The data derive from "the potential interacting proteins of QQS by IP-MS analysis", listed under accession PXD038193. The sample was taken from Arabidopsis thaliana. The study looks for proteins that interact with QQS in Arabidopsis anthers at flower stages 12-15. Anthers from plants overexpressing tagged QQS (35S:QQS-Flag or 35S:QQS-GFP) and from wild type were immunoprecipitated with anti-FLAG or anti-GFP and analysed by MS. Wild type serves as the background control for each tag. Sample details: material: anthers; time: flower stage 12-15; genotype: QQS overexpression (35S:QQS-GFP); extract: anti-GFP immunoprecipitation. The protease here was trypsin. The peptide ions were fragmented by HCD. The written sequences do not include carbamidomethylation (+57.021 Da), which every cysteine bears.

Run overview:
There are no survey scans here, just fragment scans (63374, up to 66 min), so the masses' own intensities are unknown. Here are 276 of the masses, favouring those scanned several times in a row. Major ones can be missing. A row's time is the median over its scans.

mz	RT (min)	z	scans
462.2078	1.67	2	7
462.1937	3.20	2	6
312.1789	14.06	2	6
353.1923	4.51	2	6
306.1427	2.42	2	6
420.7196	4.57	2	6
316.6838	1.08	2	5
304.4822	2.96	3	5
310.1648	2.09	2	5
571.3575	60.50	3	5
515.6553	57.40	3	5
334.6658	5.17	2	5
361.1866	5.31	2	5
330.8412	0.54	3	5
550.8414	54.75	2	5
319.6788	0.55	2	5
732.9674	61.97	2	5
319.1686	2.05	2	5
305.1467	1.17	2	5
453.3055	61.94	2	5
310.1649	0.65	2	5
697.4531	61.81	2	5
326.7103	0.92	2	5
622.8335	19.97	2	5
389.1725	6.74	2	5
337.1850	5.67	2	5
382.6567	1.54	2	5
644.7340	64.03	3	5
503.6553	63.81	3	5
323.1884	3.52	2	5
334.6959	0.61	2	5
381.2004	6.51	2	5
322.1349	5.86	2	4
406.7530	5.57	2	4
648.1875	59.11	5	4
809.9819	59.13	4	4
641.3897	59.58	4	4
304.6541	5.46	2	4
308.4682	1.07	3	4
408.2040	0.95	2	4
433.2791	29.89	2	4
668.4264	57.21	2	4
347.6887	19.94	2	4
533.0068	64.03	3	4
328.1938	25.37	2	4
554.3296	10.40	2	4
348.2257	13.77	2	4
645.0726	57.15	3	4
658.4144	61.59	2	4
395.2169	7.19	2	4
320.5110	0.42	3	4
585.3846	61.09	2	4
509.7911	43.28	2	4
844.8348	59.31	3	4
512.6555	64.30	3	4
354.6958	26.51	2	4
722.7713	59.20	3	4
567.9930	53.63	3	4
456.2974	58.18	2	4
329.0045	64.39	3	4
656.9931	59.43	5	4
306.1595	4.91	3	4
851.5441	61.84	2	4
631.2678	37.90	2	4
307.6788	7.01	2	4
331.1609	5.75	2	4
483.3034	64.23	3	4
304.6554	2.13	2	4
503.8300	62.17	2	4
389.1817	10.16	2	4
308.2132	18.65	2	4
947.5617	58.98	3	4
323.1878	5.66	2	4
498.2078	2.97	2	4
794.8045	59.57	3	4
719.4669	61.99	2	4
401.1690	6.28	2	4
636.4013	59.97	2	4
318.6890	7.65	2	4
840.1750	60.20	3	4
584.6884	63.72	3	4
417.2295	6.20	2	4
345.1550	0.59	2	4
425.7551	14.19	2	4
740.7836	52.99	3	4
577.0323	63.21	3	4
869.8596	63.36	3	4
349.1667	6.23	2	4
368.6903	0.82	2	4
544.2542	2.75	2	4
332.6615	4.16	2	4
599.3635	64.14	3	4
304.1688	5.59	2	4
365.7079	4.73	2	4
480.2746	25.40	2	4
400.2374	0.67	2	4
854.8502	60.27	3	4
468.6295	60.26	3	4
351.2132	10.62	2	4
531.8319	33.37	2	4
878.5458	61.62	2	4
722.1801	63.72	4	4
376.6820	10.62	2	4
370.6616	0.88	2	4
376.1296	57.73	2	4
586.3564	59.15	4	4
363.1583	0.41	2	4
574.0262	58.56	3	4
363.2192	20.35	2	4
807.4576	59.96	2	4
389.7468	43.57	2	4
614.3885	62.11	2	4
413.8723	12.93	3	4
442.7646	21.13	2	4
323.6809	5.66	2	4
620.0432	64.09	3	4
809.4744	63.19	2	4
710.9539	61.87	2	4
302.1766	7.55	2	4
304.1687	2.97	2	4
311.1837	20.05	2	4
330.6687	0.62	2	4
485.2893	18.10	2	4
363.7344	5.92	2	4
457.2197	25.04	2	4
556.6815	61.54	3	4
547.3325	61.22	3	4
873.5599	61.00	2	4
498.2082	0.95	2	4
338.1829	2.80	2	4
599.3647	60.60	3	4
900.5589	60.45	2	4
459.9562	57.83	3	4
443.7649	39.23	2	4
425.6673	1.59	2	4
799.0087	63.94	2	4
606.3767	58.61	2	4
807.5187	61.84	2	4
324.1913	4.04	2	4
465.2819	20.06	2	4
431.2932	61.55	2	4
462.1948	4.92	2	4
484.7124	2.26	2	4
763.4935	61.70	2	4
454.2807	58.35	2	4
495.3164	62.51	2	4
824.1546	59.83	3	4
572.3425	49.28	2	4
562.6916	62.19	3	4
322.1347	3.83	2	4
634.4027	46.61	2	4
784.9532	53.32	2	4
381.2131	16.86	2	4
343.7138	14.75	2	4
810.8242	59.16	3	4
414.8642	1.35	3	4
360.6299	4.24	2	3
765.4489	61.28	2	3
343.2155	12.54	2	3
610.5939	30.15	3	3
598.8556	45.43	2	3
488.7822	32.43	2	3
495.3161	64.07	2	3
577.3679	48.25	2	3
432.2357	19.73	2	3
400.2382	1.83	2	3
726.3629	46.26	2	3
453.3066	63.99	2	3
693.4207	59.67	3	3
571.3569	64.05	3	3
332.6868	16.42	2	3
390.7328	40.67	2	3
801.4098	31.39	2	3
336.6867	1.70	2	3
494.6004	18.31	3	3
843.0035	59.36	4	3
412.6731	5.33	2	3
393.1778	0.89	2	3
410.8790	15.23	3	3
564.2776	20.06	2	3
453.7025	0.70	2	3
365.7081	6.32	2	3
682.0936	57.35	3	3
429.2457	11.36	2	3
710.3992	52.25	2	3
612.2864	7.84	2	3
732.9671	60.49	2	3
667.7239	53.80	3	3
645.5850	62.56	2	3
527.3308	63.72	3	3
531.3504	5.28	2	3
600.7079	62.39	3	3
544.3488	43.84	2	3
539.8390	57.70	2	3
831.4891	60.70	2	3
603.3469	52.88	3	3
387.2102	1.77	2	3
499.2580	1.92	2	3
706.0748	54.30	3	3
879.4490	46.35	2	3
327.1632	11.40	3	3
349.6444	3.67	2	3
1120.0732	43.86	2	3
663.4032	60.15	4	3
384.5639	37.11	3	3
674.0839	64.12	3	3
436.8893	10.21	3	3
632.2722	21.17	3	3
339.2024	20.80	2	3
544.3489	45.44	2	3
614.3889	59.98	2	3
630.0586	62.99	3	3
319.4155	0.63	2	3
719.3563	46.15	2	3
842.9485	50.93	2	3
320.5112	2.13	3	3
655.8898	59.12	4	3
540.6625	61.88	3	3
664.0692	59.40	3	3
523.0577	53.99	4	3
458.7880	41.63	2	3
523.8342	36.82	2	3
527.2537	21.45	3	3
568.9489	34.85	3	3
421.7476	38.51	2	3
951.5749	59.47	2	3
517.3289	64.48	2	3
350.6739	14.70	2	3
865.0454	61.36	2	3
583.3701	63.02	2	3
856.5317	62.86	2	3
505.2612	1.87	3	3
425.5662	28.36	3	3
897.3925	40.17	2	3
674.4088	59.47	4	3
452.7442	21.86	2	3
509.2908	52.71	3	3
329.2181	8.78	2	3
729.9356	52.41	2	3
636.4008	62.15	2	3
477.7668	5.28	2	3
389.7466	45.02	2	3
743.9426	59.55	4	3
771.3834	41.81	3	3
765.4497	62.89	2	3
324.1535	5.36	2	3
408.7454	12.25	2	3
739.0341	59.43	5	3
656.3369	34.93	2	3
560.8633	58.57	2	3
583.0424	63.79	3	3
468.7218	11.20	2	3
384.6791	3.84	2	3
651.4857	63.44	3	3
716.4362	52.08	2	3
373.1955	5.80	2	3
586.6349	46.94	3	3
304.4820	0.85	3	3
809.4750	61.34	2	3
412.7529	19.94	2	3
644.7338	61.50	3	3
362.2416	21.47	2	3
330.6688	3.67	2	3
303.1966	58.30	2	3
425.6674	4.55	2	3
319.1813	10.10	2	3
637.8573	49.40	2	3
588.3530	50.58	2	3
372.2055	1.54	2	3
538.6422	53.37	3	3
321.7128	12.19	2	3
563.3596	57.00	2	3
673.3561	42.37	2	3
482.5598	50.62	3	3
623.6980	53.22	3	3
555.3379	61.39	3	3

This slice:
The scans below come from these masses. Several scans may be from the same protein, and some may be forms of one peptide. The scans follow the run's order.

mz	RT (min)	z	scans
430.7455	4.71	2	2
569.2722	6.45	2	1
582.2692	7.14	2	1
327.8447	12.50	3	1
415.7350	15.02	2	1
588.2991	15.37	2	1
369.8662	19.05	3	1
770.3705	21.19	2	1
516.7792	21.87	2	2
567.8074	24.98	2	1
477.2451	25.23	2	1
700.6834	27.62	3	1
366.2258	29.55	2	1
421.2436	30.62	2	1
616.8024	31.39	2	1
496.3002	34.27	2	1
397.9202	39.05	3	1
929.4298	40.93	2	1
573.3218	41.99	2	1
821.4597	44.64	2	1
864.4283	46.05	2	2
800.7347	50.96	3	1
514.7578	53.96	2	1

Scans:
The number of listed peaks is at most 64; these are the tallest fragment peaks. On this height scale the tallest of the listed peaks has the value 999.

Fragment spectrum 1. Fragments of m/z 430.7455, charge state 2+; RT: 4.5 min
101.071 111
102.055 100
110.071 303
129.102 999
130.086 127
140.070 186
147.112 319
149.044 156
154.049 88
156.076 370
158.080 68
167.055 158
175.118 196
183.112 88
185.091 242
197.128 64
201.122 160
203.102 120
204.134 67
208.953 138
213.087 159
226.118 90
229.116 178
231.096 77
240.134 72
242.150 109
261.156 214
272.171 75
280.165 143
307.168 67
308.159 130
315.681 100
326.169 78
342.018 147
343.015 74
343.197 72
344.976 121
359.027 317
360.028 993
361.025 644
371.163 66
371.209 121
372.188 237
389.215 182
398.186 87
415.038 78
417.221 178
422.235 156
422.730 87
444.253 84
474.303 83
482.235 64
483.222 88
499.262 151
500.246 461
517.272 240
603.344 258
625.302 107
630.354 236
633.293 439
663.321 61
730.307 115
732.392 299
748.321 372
Suggested sequence: KEETVVR [45%]; else KEEVVTR [30%]; else something unlisted [25%]
Fragment ions for the leading candidate:
  102.055 imm. E
  175.118 y1
  240.134 b2-H2O
  422.235 prec-NH3^2
  474.303 y4
  603.344 y5
  732.392 y6

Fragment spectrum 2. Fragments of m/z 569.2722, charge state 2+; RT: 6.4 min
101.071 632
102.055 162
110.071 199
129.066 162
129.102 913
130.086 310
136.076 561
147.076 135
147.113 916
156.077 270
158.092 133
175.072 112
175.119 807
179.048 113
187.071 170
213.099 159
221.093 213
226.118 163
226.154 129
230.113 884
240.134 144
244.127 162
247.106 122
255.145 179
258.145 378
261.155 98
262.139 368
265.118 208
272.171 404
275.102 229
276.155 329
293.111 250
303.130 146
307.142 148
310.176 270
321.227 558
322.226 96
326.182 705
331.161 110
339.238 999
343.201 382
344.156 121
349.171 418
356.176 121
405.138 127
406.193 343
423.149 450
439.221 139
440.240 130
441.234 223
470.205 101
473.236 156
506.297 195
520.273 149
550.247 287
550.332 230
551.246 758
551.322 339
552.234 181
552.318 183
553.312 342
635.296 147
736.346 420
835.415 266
Suggested sequence: SSQVTDTSANK [99%]
Source protein: Exocyst complex component SEC5A (SEC5A, Q8S3U9)
Fragment ions:
  101.071 imm. Q
  129.102 y1-H2O
  130.086 y1-NH3
  147.076 a2
  147.113 y1
  175.072 b2
  244.127 y2-NH3
  261.155 y2
  303.130 b3
  473.236 y9-H2O^2
  520.273 y5
  635.296 y6
  736.346 y7
  835.415 y8

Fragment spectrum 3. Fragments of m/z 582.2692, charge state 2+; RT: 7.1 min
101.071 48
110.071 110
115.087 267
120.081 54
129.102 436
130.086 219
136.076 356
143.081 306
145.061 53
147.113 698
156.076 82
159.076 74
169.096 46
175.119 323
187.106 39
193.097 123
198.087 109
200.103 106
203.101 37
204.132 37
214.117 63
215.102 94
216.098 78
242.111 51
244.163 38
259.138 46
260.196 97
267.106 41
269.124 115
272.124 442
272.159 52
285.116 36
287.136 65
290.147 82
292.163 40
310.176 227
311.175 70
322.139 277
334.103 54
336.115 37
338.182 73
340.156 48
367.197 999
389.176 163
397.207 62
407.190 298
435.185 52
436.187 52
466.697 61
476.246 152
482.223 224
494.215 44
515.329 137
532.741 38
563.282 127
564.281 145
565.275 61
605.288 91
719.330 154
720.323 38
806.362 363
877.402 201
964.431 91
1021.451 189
Suggested sequence: AAGSASNESVDR [99%]
Source protein: E3 ubiquitin-protein ligase UPL6 (UPL6, Q8RWB8)
Fragment ions:
  115.087 a2
  143.081 b2
  175.119 y1
  198.087 int(AGS-H2O)
  200.103 b3
  216.098 int(AGS)
  259.138 a4
  269.124 b4-H2O
  287.136 b4
  290.147 y2
  476.246 y4
  605.288 y5
  719.330 y6
  806.362 y7
  877.402 y8
  964.431 y9
  1021.451 y10

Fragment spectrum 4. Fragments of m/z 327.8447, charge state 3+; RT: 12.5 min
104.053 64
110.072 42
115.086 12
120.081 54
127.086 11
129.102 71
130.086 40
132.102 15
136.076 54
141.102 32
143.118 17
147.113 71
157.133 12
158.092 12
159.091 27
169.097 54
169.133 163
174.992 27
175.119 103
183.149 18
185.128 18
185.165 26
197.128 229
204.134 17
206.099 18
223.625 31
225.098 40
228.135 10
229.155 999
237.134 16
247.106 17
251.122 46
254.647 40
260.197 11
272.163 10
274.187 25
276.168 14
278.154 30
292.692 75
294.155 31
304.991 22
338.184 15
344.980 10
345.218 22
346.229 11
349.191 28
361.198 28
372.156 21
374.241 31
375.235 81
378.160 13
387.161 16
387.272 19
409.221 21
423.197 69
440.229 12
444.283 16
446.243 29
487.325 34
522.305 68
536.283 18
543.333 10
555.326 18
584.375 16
Suggested sequence: no peptide assigned

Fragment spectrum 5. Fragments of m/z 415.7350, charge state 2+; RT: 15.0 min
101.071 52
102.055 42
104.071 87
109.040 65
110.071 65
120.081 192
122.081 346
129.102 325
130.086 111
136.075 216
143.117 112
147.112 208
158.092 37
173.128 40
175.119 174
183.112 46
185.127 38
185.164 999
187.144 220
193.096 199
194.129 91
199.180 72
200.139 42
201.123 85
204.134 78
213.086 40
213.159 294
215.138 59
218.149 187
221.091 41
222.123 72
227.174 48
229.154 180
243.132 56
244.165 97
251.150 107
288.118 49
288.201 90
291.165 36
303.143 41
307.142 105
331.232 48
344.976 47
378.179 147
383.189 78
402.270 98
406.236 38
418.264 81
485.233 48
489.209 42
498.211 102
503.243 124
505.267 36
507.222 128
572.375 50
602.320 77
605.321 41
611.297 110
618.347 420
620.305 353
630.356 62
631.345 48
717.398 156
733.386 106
Suggested sequence: no reliable match

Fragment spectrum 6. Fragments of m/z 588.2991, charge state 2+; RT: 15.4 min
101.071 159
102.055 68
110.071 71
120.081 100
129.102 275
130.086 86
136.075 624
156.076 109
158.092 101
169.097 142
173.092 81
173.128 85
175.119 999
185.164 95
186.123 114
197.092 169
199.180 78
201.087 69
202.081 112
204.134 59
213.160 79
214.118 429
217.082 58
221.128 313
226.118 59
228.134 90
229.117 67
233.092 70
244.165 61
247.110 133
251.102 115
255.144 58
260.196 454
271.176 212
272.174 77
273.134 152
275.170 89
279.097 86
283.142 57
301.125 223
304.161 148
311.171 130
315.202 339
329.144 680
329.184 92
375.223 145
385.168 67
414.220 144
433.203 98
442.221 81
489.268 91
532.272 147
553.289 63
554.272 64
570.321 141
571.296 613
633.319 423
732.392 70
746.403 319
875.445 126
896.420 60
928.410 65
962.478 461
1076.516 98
Suggested sequence: VNSELTVEER [99%]
Source protein: 14-3-3-like protein GF14 iota (GRF12, Q9C5W6)
Fragment ions:
  102.055 imm. E
  158.092 y1-NH3
  175.119 y1
  186.123 a2
  197.092 b2-NH3
  214.118 b2
  283.142 b3-H2O
  304.161 y2
  433.203 y3
  532.272 y4
  633.319 y5
  746.403 y6
  875.445 y7
  962.478 y8
  1076.516 y9

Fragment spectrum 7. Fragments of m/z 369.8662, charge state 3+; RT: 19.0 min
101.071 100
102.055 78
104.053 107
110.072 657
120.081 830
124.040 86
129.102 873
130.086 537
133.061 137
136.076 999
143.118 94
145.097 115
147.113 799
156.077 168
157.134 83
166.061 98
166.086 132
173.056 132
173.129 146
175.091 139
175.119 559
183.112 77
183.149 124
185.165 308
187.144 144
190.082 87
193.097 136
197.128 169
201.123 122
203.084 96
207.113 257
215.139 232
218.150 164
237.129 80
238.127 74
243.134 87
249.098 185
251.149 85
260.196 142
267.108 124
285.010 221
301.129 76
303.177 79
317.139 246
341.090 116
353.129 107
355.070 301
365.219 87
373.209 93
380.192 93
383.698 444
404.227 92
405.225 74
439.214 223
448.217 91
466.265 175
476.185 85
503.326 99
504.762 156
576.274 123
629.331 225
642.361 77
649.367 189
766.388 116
Suggested sequence: VLEHYTFAK [99%]
Source protein: Exocyst complex component SEC5A (SEC5A, Q8S3U9) (or a close relative)
Fragment ions:
  102.055 imm. E
  110.072 imm. H
  120.081 imm. F
  129.102 y1-H2O
  130.086 y1-NH3
  136.076 imm. Y
  147.113 y1
  183.112 y3^2
  185.165 a2
  201.123 y2-NH3
  215.139 int(LE-CO)
  218.150 y2
  243.134 int(LE)
  249.098 int(EH-H2O)
  267.108 int(EH)
  301.129 int(HY)
  365.219 y3
  380.192 int(LEH)
  383.698 y6^2
  439.214 y7-H2O^2
  448.217 y7^2
  466.265 y4
  504.762 y8^2
  629.331 y5
  766.388 y6

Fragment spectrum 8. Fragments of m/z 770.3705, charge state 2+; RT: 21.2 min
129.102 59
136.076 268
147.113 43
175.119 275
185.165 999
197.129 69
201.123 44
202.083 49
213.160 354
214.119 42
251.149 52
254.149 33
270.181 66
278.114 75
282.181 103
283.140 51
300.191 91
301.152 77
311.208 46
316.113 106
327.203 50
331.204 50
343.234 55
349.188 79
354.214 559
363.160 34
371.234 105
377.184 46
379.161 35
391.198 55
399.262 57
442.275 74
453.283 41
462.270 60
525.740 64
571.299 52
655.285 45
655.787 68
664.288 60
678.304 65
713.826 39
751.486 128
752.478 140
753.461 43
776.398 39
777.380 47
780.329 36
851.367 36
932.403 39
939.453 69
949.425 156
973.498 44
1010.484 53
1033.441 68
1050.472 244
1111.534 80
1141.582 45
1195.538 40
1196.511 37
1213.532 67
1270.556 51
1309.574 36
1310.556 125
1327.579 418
Suggested sequence: AEDITAYQTESGVR [90%]
Source protein: RIC1 C-terminal alpha solenoid region domain-containing protein (C24_LOCUS16402, A0A5S9XMS9)
Fragment ions:
  136.076 imm. Y
  175.119 y1
  316.113 b3
  331.204 y3
  776.398 y7
  939.453 y8
  1010.484 y9
  1111.534 y10

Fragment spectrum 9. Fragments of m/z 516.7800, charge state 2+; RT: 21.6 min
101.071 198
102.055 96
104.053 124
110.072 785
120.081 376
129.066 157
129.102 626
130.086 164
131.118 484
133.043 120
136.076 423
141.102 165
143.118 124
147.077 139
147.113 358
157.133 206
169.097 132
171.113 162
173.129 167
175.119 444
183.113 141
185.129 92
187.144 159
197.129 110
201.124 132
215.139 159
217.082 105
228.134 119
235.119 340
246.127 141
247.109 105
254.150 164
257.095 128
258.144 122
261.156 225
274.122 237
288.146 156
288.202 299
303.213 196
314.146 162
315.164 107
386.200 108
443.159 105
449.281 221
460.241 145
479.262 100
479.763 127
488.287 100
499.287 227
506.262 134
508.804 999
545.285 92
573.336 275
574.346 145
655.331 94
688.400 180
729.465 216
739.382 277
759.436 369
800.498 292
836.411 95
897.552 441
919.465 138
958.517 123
Suggested sequence: LCASLNINK [99%]
Source protein: Protein THYLAKOID FORMATION 1, chloroplastic (THF1, Q9SKT0)
Fragment ions:
  129.102 y1-H2O
  130.086 y1-NH3
  133.043 imm. C(cam)
  147.113 y1
  246.127 a2
  261.156 y2
  274.122 b2
  460.241 y8^2
  488.287 y4
  688.400 y6
  759.436 y7
  919.465 y8

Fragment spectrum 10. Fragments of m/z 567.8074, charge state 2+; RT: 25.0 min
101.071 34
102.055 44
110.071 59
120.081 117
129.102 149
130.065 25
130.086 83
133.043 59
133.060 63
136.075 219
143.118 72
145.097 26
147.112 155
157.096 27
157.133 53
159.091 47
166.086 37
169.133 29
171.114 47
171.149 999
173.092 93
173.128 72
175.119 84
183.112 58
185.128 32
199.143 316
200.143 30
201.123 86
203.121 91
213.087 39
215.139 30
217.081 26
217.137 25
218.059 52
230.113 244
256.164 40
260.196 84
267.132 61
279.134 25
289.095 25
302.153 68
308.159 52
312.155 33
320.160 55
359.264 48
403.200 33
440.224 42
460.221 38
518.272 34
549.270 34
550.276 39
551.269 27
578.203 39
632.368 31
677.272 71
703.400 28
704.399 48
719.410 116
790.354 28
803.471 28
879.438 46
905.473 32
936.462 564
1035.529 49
Suggested sequence: VVGCSCLVIK [99%]
Source protein: Small ribosomal subunit protein eS12y (RPS12C, Q9SKZ3)
Fragment ions:
  129.102 y1-H2O
  130.086 y1-NH3
  133.043 imm. C(cam)
  147.112 y1
  157.096 int(VG)
  171.149 a2
  199.143 b2
  218.059 int(GC)
  256.164 b3
  260.196 y2
  359.264 y3
  440.224 y7^2
  460.221 y8-NH3^2
  518.272 y9^2
  719.410 y6
  879.438 y7
  936.462 y8
  1035.529 y9

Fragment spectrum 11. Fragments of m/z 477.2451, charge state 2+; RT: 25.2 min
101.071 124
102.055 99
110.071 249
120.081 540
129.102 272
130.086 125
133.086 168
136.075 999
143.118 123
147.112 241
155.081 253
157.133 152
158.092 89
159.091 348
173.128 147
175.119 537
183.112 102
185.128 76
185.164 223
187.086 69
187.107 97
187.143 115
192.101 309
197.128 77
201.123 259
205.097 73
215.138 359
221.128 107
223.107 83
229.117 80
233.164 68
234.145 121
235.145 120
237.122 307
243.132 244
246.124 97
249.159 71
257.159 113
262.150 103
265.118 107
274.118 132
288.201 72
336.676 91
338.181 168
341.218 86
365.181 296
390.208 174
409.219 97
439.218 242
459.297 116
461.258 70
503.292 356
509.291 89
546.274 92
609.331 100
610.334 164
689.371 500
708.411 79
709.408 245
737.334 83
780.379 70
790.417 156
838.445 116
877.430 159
Suggested sequence: YTWLQSR [99%]
Source protein: Exocyst complex component SEC5A (SEC5A, Q8S3U9) (or a close relative)
Fragment ions:
  101.071 imm. Q
  136.075 imm. Y
  158.092 y1-NH3
  159.091 imm. W
  175.119 y1
  237.122 a2
  262.150 y2
  265.118 b2
  336.676 y5-NH3^2
  390.208 y3
  503.292 y4
  546.274 b4-H2O
  689.371 y5
  790.417 y6

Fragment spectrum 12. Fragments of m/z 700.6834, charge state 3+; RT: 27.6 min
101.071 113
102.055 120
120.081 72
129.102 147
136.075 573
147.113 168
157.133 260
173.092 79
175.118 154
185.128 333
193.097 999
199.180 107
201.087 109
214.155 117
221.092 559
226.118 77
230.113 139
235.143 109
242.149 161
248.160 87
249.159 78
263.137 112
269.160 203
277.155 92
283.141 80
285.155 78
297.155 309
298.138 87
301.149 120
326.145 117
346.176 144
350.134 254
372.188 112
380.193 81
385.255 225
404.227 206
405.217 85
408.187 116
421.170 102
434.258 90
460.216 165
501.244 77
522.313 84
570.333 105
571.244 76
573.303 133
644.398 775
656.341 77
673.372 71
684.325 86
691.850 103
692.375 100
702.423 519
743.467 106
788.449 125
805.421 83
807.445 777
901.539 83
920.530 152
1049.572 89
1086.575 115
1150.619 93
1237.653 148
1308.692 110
Suggested sequence: GYEAATQAASTELPSTHPIR [99%]
Source protein: 14-3-3-like protein GF14 iota (GRF12, Q9C5W6)
Fragment ions:
  101.071 imm. Q
  102.055 imm. E
  136.075 imm. Y
  173.092 int(AT)
  175.118 y1
  193.097 a2
  201.087 int(EA)
  221.092 b2
  230.113 int(TQ)
  283.141 int(ATQ-H2O)
  301.149 int(ATQ)
  326.145 int(STH)
  350.134 b3
  372.188 int(AATQ)
  385.255 y3
  404.227 y7^2
  421.170 b4
  522.313 y4
  807.445 y7
  920.530 y8
  1049.572 y9
  1150.619 y10
  1237.653 y11
  1308.692 y12

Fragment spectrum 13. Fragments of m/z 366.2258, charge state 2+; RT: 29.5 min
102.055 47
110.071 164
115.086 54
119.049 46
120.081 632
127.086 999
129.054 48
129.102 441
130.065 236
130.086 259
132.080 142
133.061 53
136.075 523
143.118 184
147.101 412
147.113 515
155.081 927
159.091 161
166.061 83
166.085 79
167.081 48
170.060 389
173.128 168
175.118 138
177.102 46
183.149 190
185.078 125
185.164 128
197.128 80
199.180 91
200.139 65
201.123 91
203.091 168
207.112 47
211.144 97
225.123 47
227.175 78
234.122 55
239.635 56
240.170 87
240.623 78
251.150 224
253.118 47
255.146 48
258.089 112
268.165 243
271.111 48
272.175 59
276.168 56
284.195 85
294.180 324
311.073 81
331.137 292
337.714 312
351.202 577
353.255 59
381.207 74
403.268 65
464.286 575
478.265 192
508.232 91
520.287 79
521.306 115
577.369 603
Suggested sequence: GPLLGFK [95%]
Source protein: E3 ubiquitin-protein ligase UPL6 (UPL6, Q8RWB8)
Fragment ions:
  120.081 imm. F
  127.086 a2
  129.102 y1-H2O
  130.086 y1-NH3
  147.113 y1
  155.081 b2
  183.149 int(PL-CO)
  199.180 int(LL-CO)
  211.144 int(PL)
  227.175 int(LL)
  240.170 a3
  268.165 b3
  276.168 y2-H2O
  284.195 int(LLG)
  294.180 y2
  337.714 y6^2
  351.202 y3
  464.286 y4
  577.369 y5

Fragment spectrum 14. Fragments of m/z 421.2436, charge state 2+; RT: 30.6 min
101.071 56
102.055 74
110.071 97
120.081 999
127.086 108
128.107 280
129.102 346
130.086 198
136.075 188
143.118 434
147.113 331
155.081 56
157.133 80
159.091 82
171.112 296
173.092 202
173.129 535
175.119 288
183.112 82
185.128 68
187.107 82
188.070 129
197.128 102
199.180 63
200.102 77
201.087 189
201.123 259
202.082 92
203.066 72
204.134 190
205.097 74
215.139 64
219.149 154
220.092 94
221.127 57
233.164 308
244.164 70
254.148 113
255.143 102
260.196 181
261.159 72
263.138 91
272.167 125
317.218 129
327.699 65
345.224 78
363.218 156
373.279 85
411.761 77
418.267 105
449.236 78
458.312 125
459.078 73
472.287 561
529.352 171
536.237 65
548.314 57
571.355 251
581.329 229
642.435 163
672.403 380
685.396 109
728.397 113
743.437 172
Suggested sequence: LFYTLGK [99%]
Source protein: Calcium-dependent protein kinase 9 (CPK9, Q38868)
Fragment ions:
  120.081 imm. F
  129.102 y1-H2O
  130.086 y1-NH3
  136.075 imm. Y
  147.113 y1
  187.107 y2-NH3
  201.123 y4-NH3^2
  204.134 y2
  233.164 a2
  261.159 b2
  317.218 y3
  418.267 y4
  581.329 y5
  728.397 y6
Probable second peptide in the scan: VATVSLPR (2+), giving b2 171.112, y1 175.119, y4 472.287, y5 571.355, y6 672.403, y7 743.437

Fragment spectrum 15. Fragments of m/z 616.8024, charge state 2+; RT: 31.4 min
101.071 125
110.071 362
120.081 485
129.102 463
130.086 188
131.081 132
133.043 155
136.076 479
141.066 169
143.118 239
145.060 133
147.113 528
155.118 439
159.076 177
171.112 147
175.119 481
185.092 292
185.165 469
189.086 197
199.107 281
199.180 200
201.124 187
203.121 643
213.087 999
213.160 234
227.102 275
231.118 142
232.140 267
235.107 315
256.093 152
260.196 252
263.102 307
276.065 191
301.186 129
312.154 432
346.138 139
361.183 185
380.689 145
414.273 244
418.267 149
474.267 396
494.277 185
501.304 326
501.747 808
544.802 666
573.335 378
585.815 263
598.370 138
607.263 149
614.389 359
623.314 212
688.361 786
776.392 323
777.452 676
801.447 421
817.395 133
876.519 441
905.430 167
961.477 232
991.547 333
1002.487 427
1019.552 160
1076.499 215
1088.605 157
Suggested sequence: VMPEGWDGTIK [99%]
Source protein: Small ribosomal subunit protein mS75 (GCD1, Q9LVA9)
Fragment ions:
  129.102 y1-H2O
  130.086 y1-NH3
  147.113 y1
  203.121 a2
  231.118 b2
  260.196 y2
  418.267 y4
  501.747 y9^2
  776.392 y7
  905.430 y8
  1002.487 y9
Probable second peptide in the scan: GTDCLDVLEGR (2+), giving b2 159.076, y1 175.119, y2 232.140, y3 361.183, y4 474.267, y5 573.335, y6 688.361, y7 801.447, y8 961.477, y9 1076.499

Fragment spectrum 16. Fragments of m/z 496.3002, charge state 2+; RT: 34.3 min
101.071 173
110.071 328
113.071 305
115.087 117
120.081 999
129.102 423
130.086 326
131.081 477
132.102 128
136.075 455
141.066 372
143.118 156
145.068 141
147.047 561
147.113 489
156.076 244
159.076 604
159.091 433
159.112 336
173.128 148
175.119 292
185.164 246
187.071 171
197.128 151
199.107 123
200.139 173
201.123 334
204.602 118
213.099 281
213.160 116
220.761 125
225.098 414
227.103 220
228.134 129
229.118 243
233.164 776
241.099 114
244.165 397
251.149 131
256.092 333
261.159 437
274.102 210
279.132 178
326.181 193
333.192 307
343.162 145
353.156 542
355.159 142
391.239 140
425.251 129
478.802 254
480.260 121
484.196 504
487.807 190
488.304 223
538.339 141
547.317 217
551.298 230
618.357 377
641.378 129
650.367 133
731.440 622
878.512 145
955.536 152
Suggested sequence: IFLATSAIR [85%]; else LFLFNLPK [10%]
Source protein: Putative clathrin assembly protein At1g14910 (At1g14910, P94017)
Fragment ions for the leading candidate:
  120.081 imm. F
  175.119 y1
  233.164 a2
  261.159 b2
  547.317 y5
  618.357 y6
  731.440 y7
  878.512 y8

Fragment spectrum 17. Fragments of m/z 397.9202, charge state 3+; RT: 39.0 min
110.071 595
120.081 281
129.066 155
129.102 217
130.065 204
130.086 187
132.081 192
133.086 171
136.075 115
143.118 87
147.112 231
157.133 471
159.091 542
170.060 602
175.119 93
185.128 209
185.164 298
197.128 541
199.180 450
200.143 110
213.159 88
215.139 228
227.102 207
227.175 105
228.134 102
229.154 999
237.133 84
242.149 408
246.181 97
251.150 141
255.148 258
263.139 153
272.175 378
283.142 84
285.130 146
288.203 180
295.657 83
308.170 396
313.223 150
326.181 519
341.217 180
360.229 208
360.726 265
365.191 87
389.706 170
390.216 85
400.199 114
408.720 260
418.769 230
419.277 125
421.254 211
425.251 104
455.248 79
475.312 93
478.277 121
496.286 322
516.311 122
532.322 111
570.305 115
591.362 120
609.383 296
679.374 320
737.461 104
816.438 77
Suggested sequence: EILVQHLLVK [99%]
Source protein: Rhodanese-like/PpiC domain-containing protein 12, chloroplastic (At5g19370, Q93WI0)
Fragment ions:
  110.071 imm. H
  129.102 y1-H2O
  130.086 y1-NH3
  147.112 y1
  215.139 a2
  229.154 y2-NH3
  246.181 y2
  341.217 int(LVQ)
  360.726 y6-NH3^2
  365.191 int(VQH)
  418.769 y7^2
  475.312 y8^2
  478.277 int(LVQH)
  737.461 y6

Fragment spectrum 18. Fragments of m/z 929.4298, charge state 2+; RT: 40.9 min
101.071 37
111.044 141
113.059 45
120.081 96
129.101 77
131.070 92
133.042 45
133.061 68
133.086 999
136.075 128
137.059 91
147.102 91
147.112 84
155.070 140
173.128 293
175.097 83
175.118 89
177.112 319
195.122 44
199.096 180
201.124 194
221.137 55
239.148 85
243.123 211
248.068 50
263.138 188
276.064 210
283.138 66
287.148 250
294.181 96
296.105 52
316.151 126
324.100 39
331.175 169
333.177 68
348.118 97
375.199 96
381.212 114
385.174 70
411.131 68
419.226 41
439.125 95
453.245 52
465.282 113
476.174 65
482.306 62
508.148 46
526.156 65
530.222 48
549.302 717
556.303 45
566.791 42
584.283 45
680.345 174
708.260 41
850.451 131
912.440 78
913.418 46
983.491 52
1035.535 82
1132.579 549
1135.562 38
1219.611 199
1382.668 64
Suggested sequence: TVDCYSPGQGLMPASFK [99%]
Source protein: Alkaline/neutral invertase A, mitochondrial (INVA, Q9FXA8) (or a close relative)
Fragment ions:
  101.071 imm. Q
  120.081 imm. F
  129.101 y1-H2O
  133.042 imm. C(cam)
  136.075 imm. Y
  147.112 y1
  173.128 a2
  201.124 b2
  283.138 int(PGQ)
  294.181 y2
  316.151 b3
  381.212 y3
  411.131 int(CYS)
  439.125 int(DCY)
  453.245 int(PGQGL)
  476.174 b4
  526.156 int(DCYS)
  549.302 y5
  566.791 y11^2
  584.283 int(PGQGLM)
  680.345 y6
  708.260 b6-H2O
  850.451 y8
  1035.535 y10
  1132.579 y11
  1219.611 y12
  1382.668 y13

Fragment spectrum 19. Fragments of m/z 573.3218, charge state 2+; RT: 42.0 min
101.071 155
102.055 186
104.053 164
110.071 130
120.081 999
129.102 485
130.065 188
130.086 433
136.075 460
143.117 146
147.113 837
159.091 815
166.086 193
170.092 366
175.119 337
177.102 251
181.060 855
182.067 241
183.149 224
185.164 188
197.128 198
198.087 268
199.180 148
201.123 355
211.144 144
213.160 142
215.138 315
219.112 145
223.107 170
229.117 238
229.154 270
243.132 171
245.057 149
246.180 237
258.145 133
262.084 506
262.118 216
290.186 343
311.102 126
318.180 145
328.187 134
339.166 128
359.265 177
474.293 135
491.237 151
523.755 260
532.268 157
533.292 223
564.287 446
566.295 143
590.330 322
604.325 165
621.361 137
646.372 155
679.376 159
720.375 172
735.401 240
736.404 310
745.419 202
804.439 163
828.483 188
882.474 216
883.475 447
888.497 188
Suggested sequence: TGVELLCVVR [75%]; else something unlisted [25%]
Source protein: Small ribosomal subunit biogenesis GTPase RsgA 1, mitochondrial (rsgA, Q4V399), if the peptide is right
Fragment ions:
  102.055 imm. E
  175.119 y1
  258.145 b3
  533.292 y4
  646.372 y5
  888.497 y7

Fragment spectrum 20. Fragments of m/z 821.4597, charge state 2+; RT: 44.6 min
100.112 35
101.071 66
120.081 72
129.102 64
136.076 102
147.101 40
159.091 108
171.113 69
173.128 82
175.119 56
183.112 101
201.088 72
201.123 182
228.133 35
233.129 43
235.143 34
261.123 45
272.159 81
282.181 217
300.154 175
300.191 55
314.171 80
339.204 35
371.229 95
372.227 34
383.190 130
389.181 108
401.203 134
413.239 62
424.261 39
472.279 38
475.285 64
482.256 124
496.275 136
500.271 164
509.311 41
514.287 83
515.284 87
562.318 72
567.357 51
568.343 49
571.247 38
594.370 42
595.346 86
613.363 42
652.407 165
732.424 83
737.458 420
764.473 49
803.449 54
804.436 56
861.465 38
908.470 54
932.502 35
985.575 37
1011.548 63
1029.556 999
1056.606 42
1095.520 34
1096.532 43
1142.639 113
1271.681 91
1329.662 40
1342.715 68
Suggested sequence: VTVAEIPAEGLSGLGTK [99%]
Source protein: Large ribosomal subunit protein eL31z (RPL31A, Q9SLL7) (or a close relative)
Fragment ions:
  129.102 y1-H2O
  171.113 int(VA)
  173.128 a2
  183.112 b2-H2O
  201.088 int(AE)
  201.123 b2
  228.133 int(GLG)
  272.159 int(TVA)
  282.181 b3-H2O
  300.154 int(VAE)
  300.191 b3
  314.171 int(AEI)
  371.229 b4
  401.203 int(TVAE)
  413.239 int(VAEI)
  472.279 a5
  475.285 y5
  482.256 b5-H2O
  500.271 b5
  515.284 y11^2
  562.318 y6
  595.346 b6-H2O
  732.424 y8
  861.465 y9
  932.502 y10
  1011.548 y11-H2O
  1029.556 y11
  1142.639 y12
  1271.681 y13
  1342.715 y14

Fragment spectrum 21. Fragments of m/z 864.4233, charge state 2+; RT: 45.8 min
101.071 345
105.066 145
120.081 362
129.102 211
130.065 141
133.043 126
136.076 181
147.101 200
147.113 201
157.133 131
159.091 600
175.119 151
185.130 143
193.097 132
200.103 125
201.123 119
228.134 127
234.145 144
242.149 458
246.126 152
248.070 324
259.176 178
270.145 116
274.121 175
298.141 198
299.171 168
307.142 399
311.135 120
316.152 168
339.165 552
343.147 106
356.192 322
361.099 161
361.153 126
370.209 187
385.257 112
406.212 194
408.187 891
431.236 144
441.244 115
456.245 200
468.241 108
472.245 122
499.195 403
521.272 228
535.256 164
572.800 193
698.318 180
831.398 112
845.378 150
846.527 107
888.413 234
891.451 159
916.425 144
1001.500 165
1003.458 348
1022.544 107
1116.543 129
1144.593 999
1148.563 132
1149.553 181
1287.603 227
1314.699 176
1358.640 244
Suggested sequence: AGLQAGNLSAFYEVCK [99%]
Source protein: Putative clathrin assembly protein At1g14910 (At1g14910, P94017)
Fragment ions:
  101.071 a2
  120.081 imm. F
  129.102 y1-H2O
  133.043 imm. C(cam)
  136.076 imm. Y
  147.113 y1
  242.149 b3
  299.171 int(GLQ)
  307.142 y2
  356.192 int(AGNL)
  370.209 b4
  406.212 y3
  441.244 b5
  535.256 y4
  698.318 y5
  845.378 y6
  916.425 y7
  1003.458 y8
  1116.543 y9
  1287.603 y11
  1358.640 y12

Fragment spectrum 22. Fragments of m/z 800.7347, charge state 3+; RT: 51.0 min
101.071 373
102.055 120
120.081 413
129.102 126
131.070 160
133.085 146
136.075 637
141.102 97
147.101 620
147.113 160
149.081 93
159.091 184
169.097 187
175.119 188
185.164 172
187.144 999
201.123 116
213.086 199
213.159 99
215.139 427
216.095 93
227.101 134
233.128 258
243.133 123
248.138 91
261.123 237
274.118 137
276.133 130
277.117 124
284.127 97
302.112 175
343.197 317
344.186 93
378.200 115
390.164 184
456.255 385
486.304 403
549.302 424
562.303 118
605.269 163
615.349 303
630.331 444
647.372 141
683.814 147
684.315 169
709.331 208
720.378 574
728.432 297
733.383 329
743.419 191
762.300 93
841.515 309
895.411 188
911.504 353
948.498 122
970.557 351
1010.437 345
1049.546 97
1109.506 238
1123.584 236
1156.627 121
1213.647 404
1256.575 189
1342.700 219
Suggested sequence: DSPYNALGTGLVYTSDVGLVSSGK [60%]; else LGFDLESVASQEPDPALGNGGLGR as its M+1 isotope [15%]; else something unlisted [25%]
Source protein: Leucine-rich repeat protein kinase family protein (SIF3, F4IB63), if the peptide is right
Fragment ions for the leading candidate:
  129.102 y1-H2O
  136.075 imm. Y
  147.113 y1
  378.200 y4
  647.372 y7
  728.432 y8-H2O
  733.383 y22^3
  948.498 y10
  1049.546 y11
Probable second peptide in the scan: TIQFVDWCPTGFK (2+), giving b2 215.139, b3 343.197, y5 549.302, y6 709.331, y7 895.411, y8 1010.437, y9 1109.506, y10 1256.575

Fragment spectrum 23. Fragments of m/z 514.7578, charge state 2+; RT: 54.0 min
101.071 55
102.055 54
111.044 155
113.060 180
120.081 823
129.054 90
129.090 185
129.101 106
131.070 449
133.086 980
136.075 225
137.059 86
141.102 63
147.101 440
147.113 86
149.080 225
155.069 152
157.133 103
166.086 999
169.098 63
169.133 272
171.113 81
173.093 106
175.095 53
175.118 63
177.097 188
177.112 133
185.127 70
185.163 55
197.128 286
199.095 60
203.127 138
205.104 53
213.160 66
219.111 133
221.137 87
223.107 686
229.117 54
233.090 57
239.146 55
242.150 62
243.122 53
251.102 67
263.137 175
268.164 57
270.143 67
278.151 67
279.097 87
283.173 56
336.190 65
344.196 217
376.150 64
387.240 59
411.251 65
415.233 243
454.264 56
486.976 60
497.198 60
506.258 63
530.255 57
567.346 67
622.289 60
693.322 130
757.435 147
Suggested sequence: YDPVFALGF [99%]
Source protein: Protein THYLAKOID FORMATION 1, chloroplastic (THF1, Q9SKT0)
Fragment ions:
  120.081 imm. F
  136.075 imm. Y
  166.086 y1
  223.107 y2
  242.150 int(ALG)
  251.102 a2
  279.097 b2
  336.190 y3
  344.196 int(PVF)
  376.150 b3
  415.233 int(PVFA)
  622.289 b5
  693.322 b6

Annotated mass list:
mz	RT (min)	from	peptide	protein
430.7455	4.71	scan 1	KEETVVR (only a guess)	-
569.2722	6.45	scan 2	SSQVTDTSANK	SEC5A
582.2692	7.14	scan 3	AAGSASNESVDR	UPL6
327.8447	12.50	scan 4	not assigned	-
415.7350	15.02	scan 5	not assigned	-
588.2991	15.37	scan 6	VNSELTVEER	GRF12
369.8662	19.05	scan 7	VLEHYTFAK	SEC5A (or a close relative)
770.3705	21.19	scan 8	AEDITAYQTESGVR	RIC1 C-terminal alpha solenoid region domain-containing protein (A0A5S9XMS9)
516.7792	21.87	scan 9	LCASLNINK	THF1
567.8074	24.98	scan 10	VVGCSCLVIK	RPS12C
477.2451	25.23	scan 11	YTWLQSR	SEC5A (or a close relative)
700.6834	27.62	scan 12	GYEAATQAASTELPSTHPIR	GRF12
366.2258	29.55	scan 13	GPLLGFK	UPL6
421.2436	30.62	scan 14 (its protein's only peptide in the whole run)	LFYTLGK	CPK9 (rests on one peptide)
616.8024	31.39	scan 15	VMPEGWDGTIK	GCD1
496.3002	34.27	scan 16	IFLATSAIR	At1g14910
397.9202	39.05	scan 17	EILVQHLLVK	At5g19370
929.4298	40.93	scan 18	TVDCYSPGQGLMPASFK	INVA (or a close relative)
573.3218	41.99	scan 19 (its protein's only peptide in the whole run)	TGVELLCVVR (uncertain)	rsgA, if the peptide is right (rests on one peptide)
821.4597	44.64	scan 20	VTVAEIPAEGLSGLGTK	RPL31A (or a close relative)
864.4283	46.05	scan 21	AGLQAGNLSAFYEVCK	At1g14910
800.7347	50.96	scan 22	DSPYNALGTGLVYTSDVGLVSSGK (uncertain)	SIF3, if the peptide is right
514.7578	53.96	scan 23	YDPVFALGF	THF1

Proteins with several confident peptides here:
- Scans 2, 7 and 11: 3 peptides of Exocyst complex component SEC5A (SEC5A, Q8S3U9). These scans cover residues 552-562, 816-822 and 845-853 of its 1090 residues. 2 of the peptides could also come from a close relative.
- Scans 3 and 13: 2 peptides of E3 ubiquitin-protein ligase UPL6 (UPL6, Q8RWB8). These scans cover residues 962-968 and 979-990 of its 1029 residues.
- Scans 6 and 12: 2 peptides of 14-3-3-like protein GF14 iota (GRF12, Q9C5W6). These scans cover residues 39-48 and 157-176 of its 268 residues.
- Scans 9 and 23: 2 peptides of Protein THYLAKOID FORMATION 1, chloroplastic (THF1, Q9SKT0). These scans cover residues 108-116 and 225-233 of its 300 residues.
- Scans 16 and 21: 2 peptides of Putative clathrin assembly protein At1g14910 (At1g14910, P94017). These scans cover residues 55-63 and 264-279 of its 692 residues.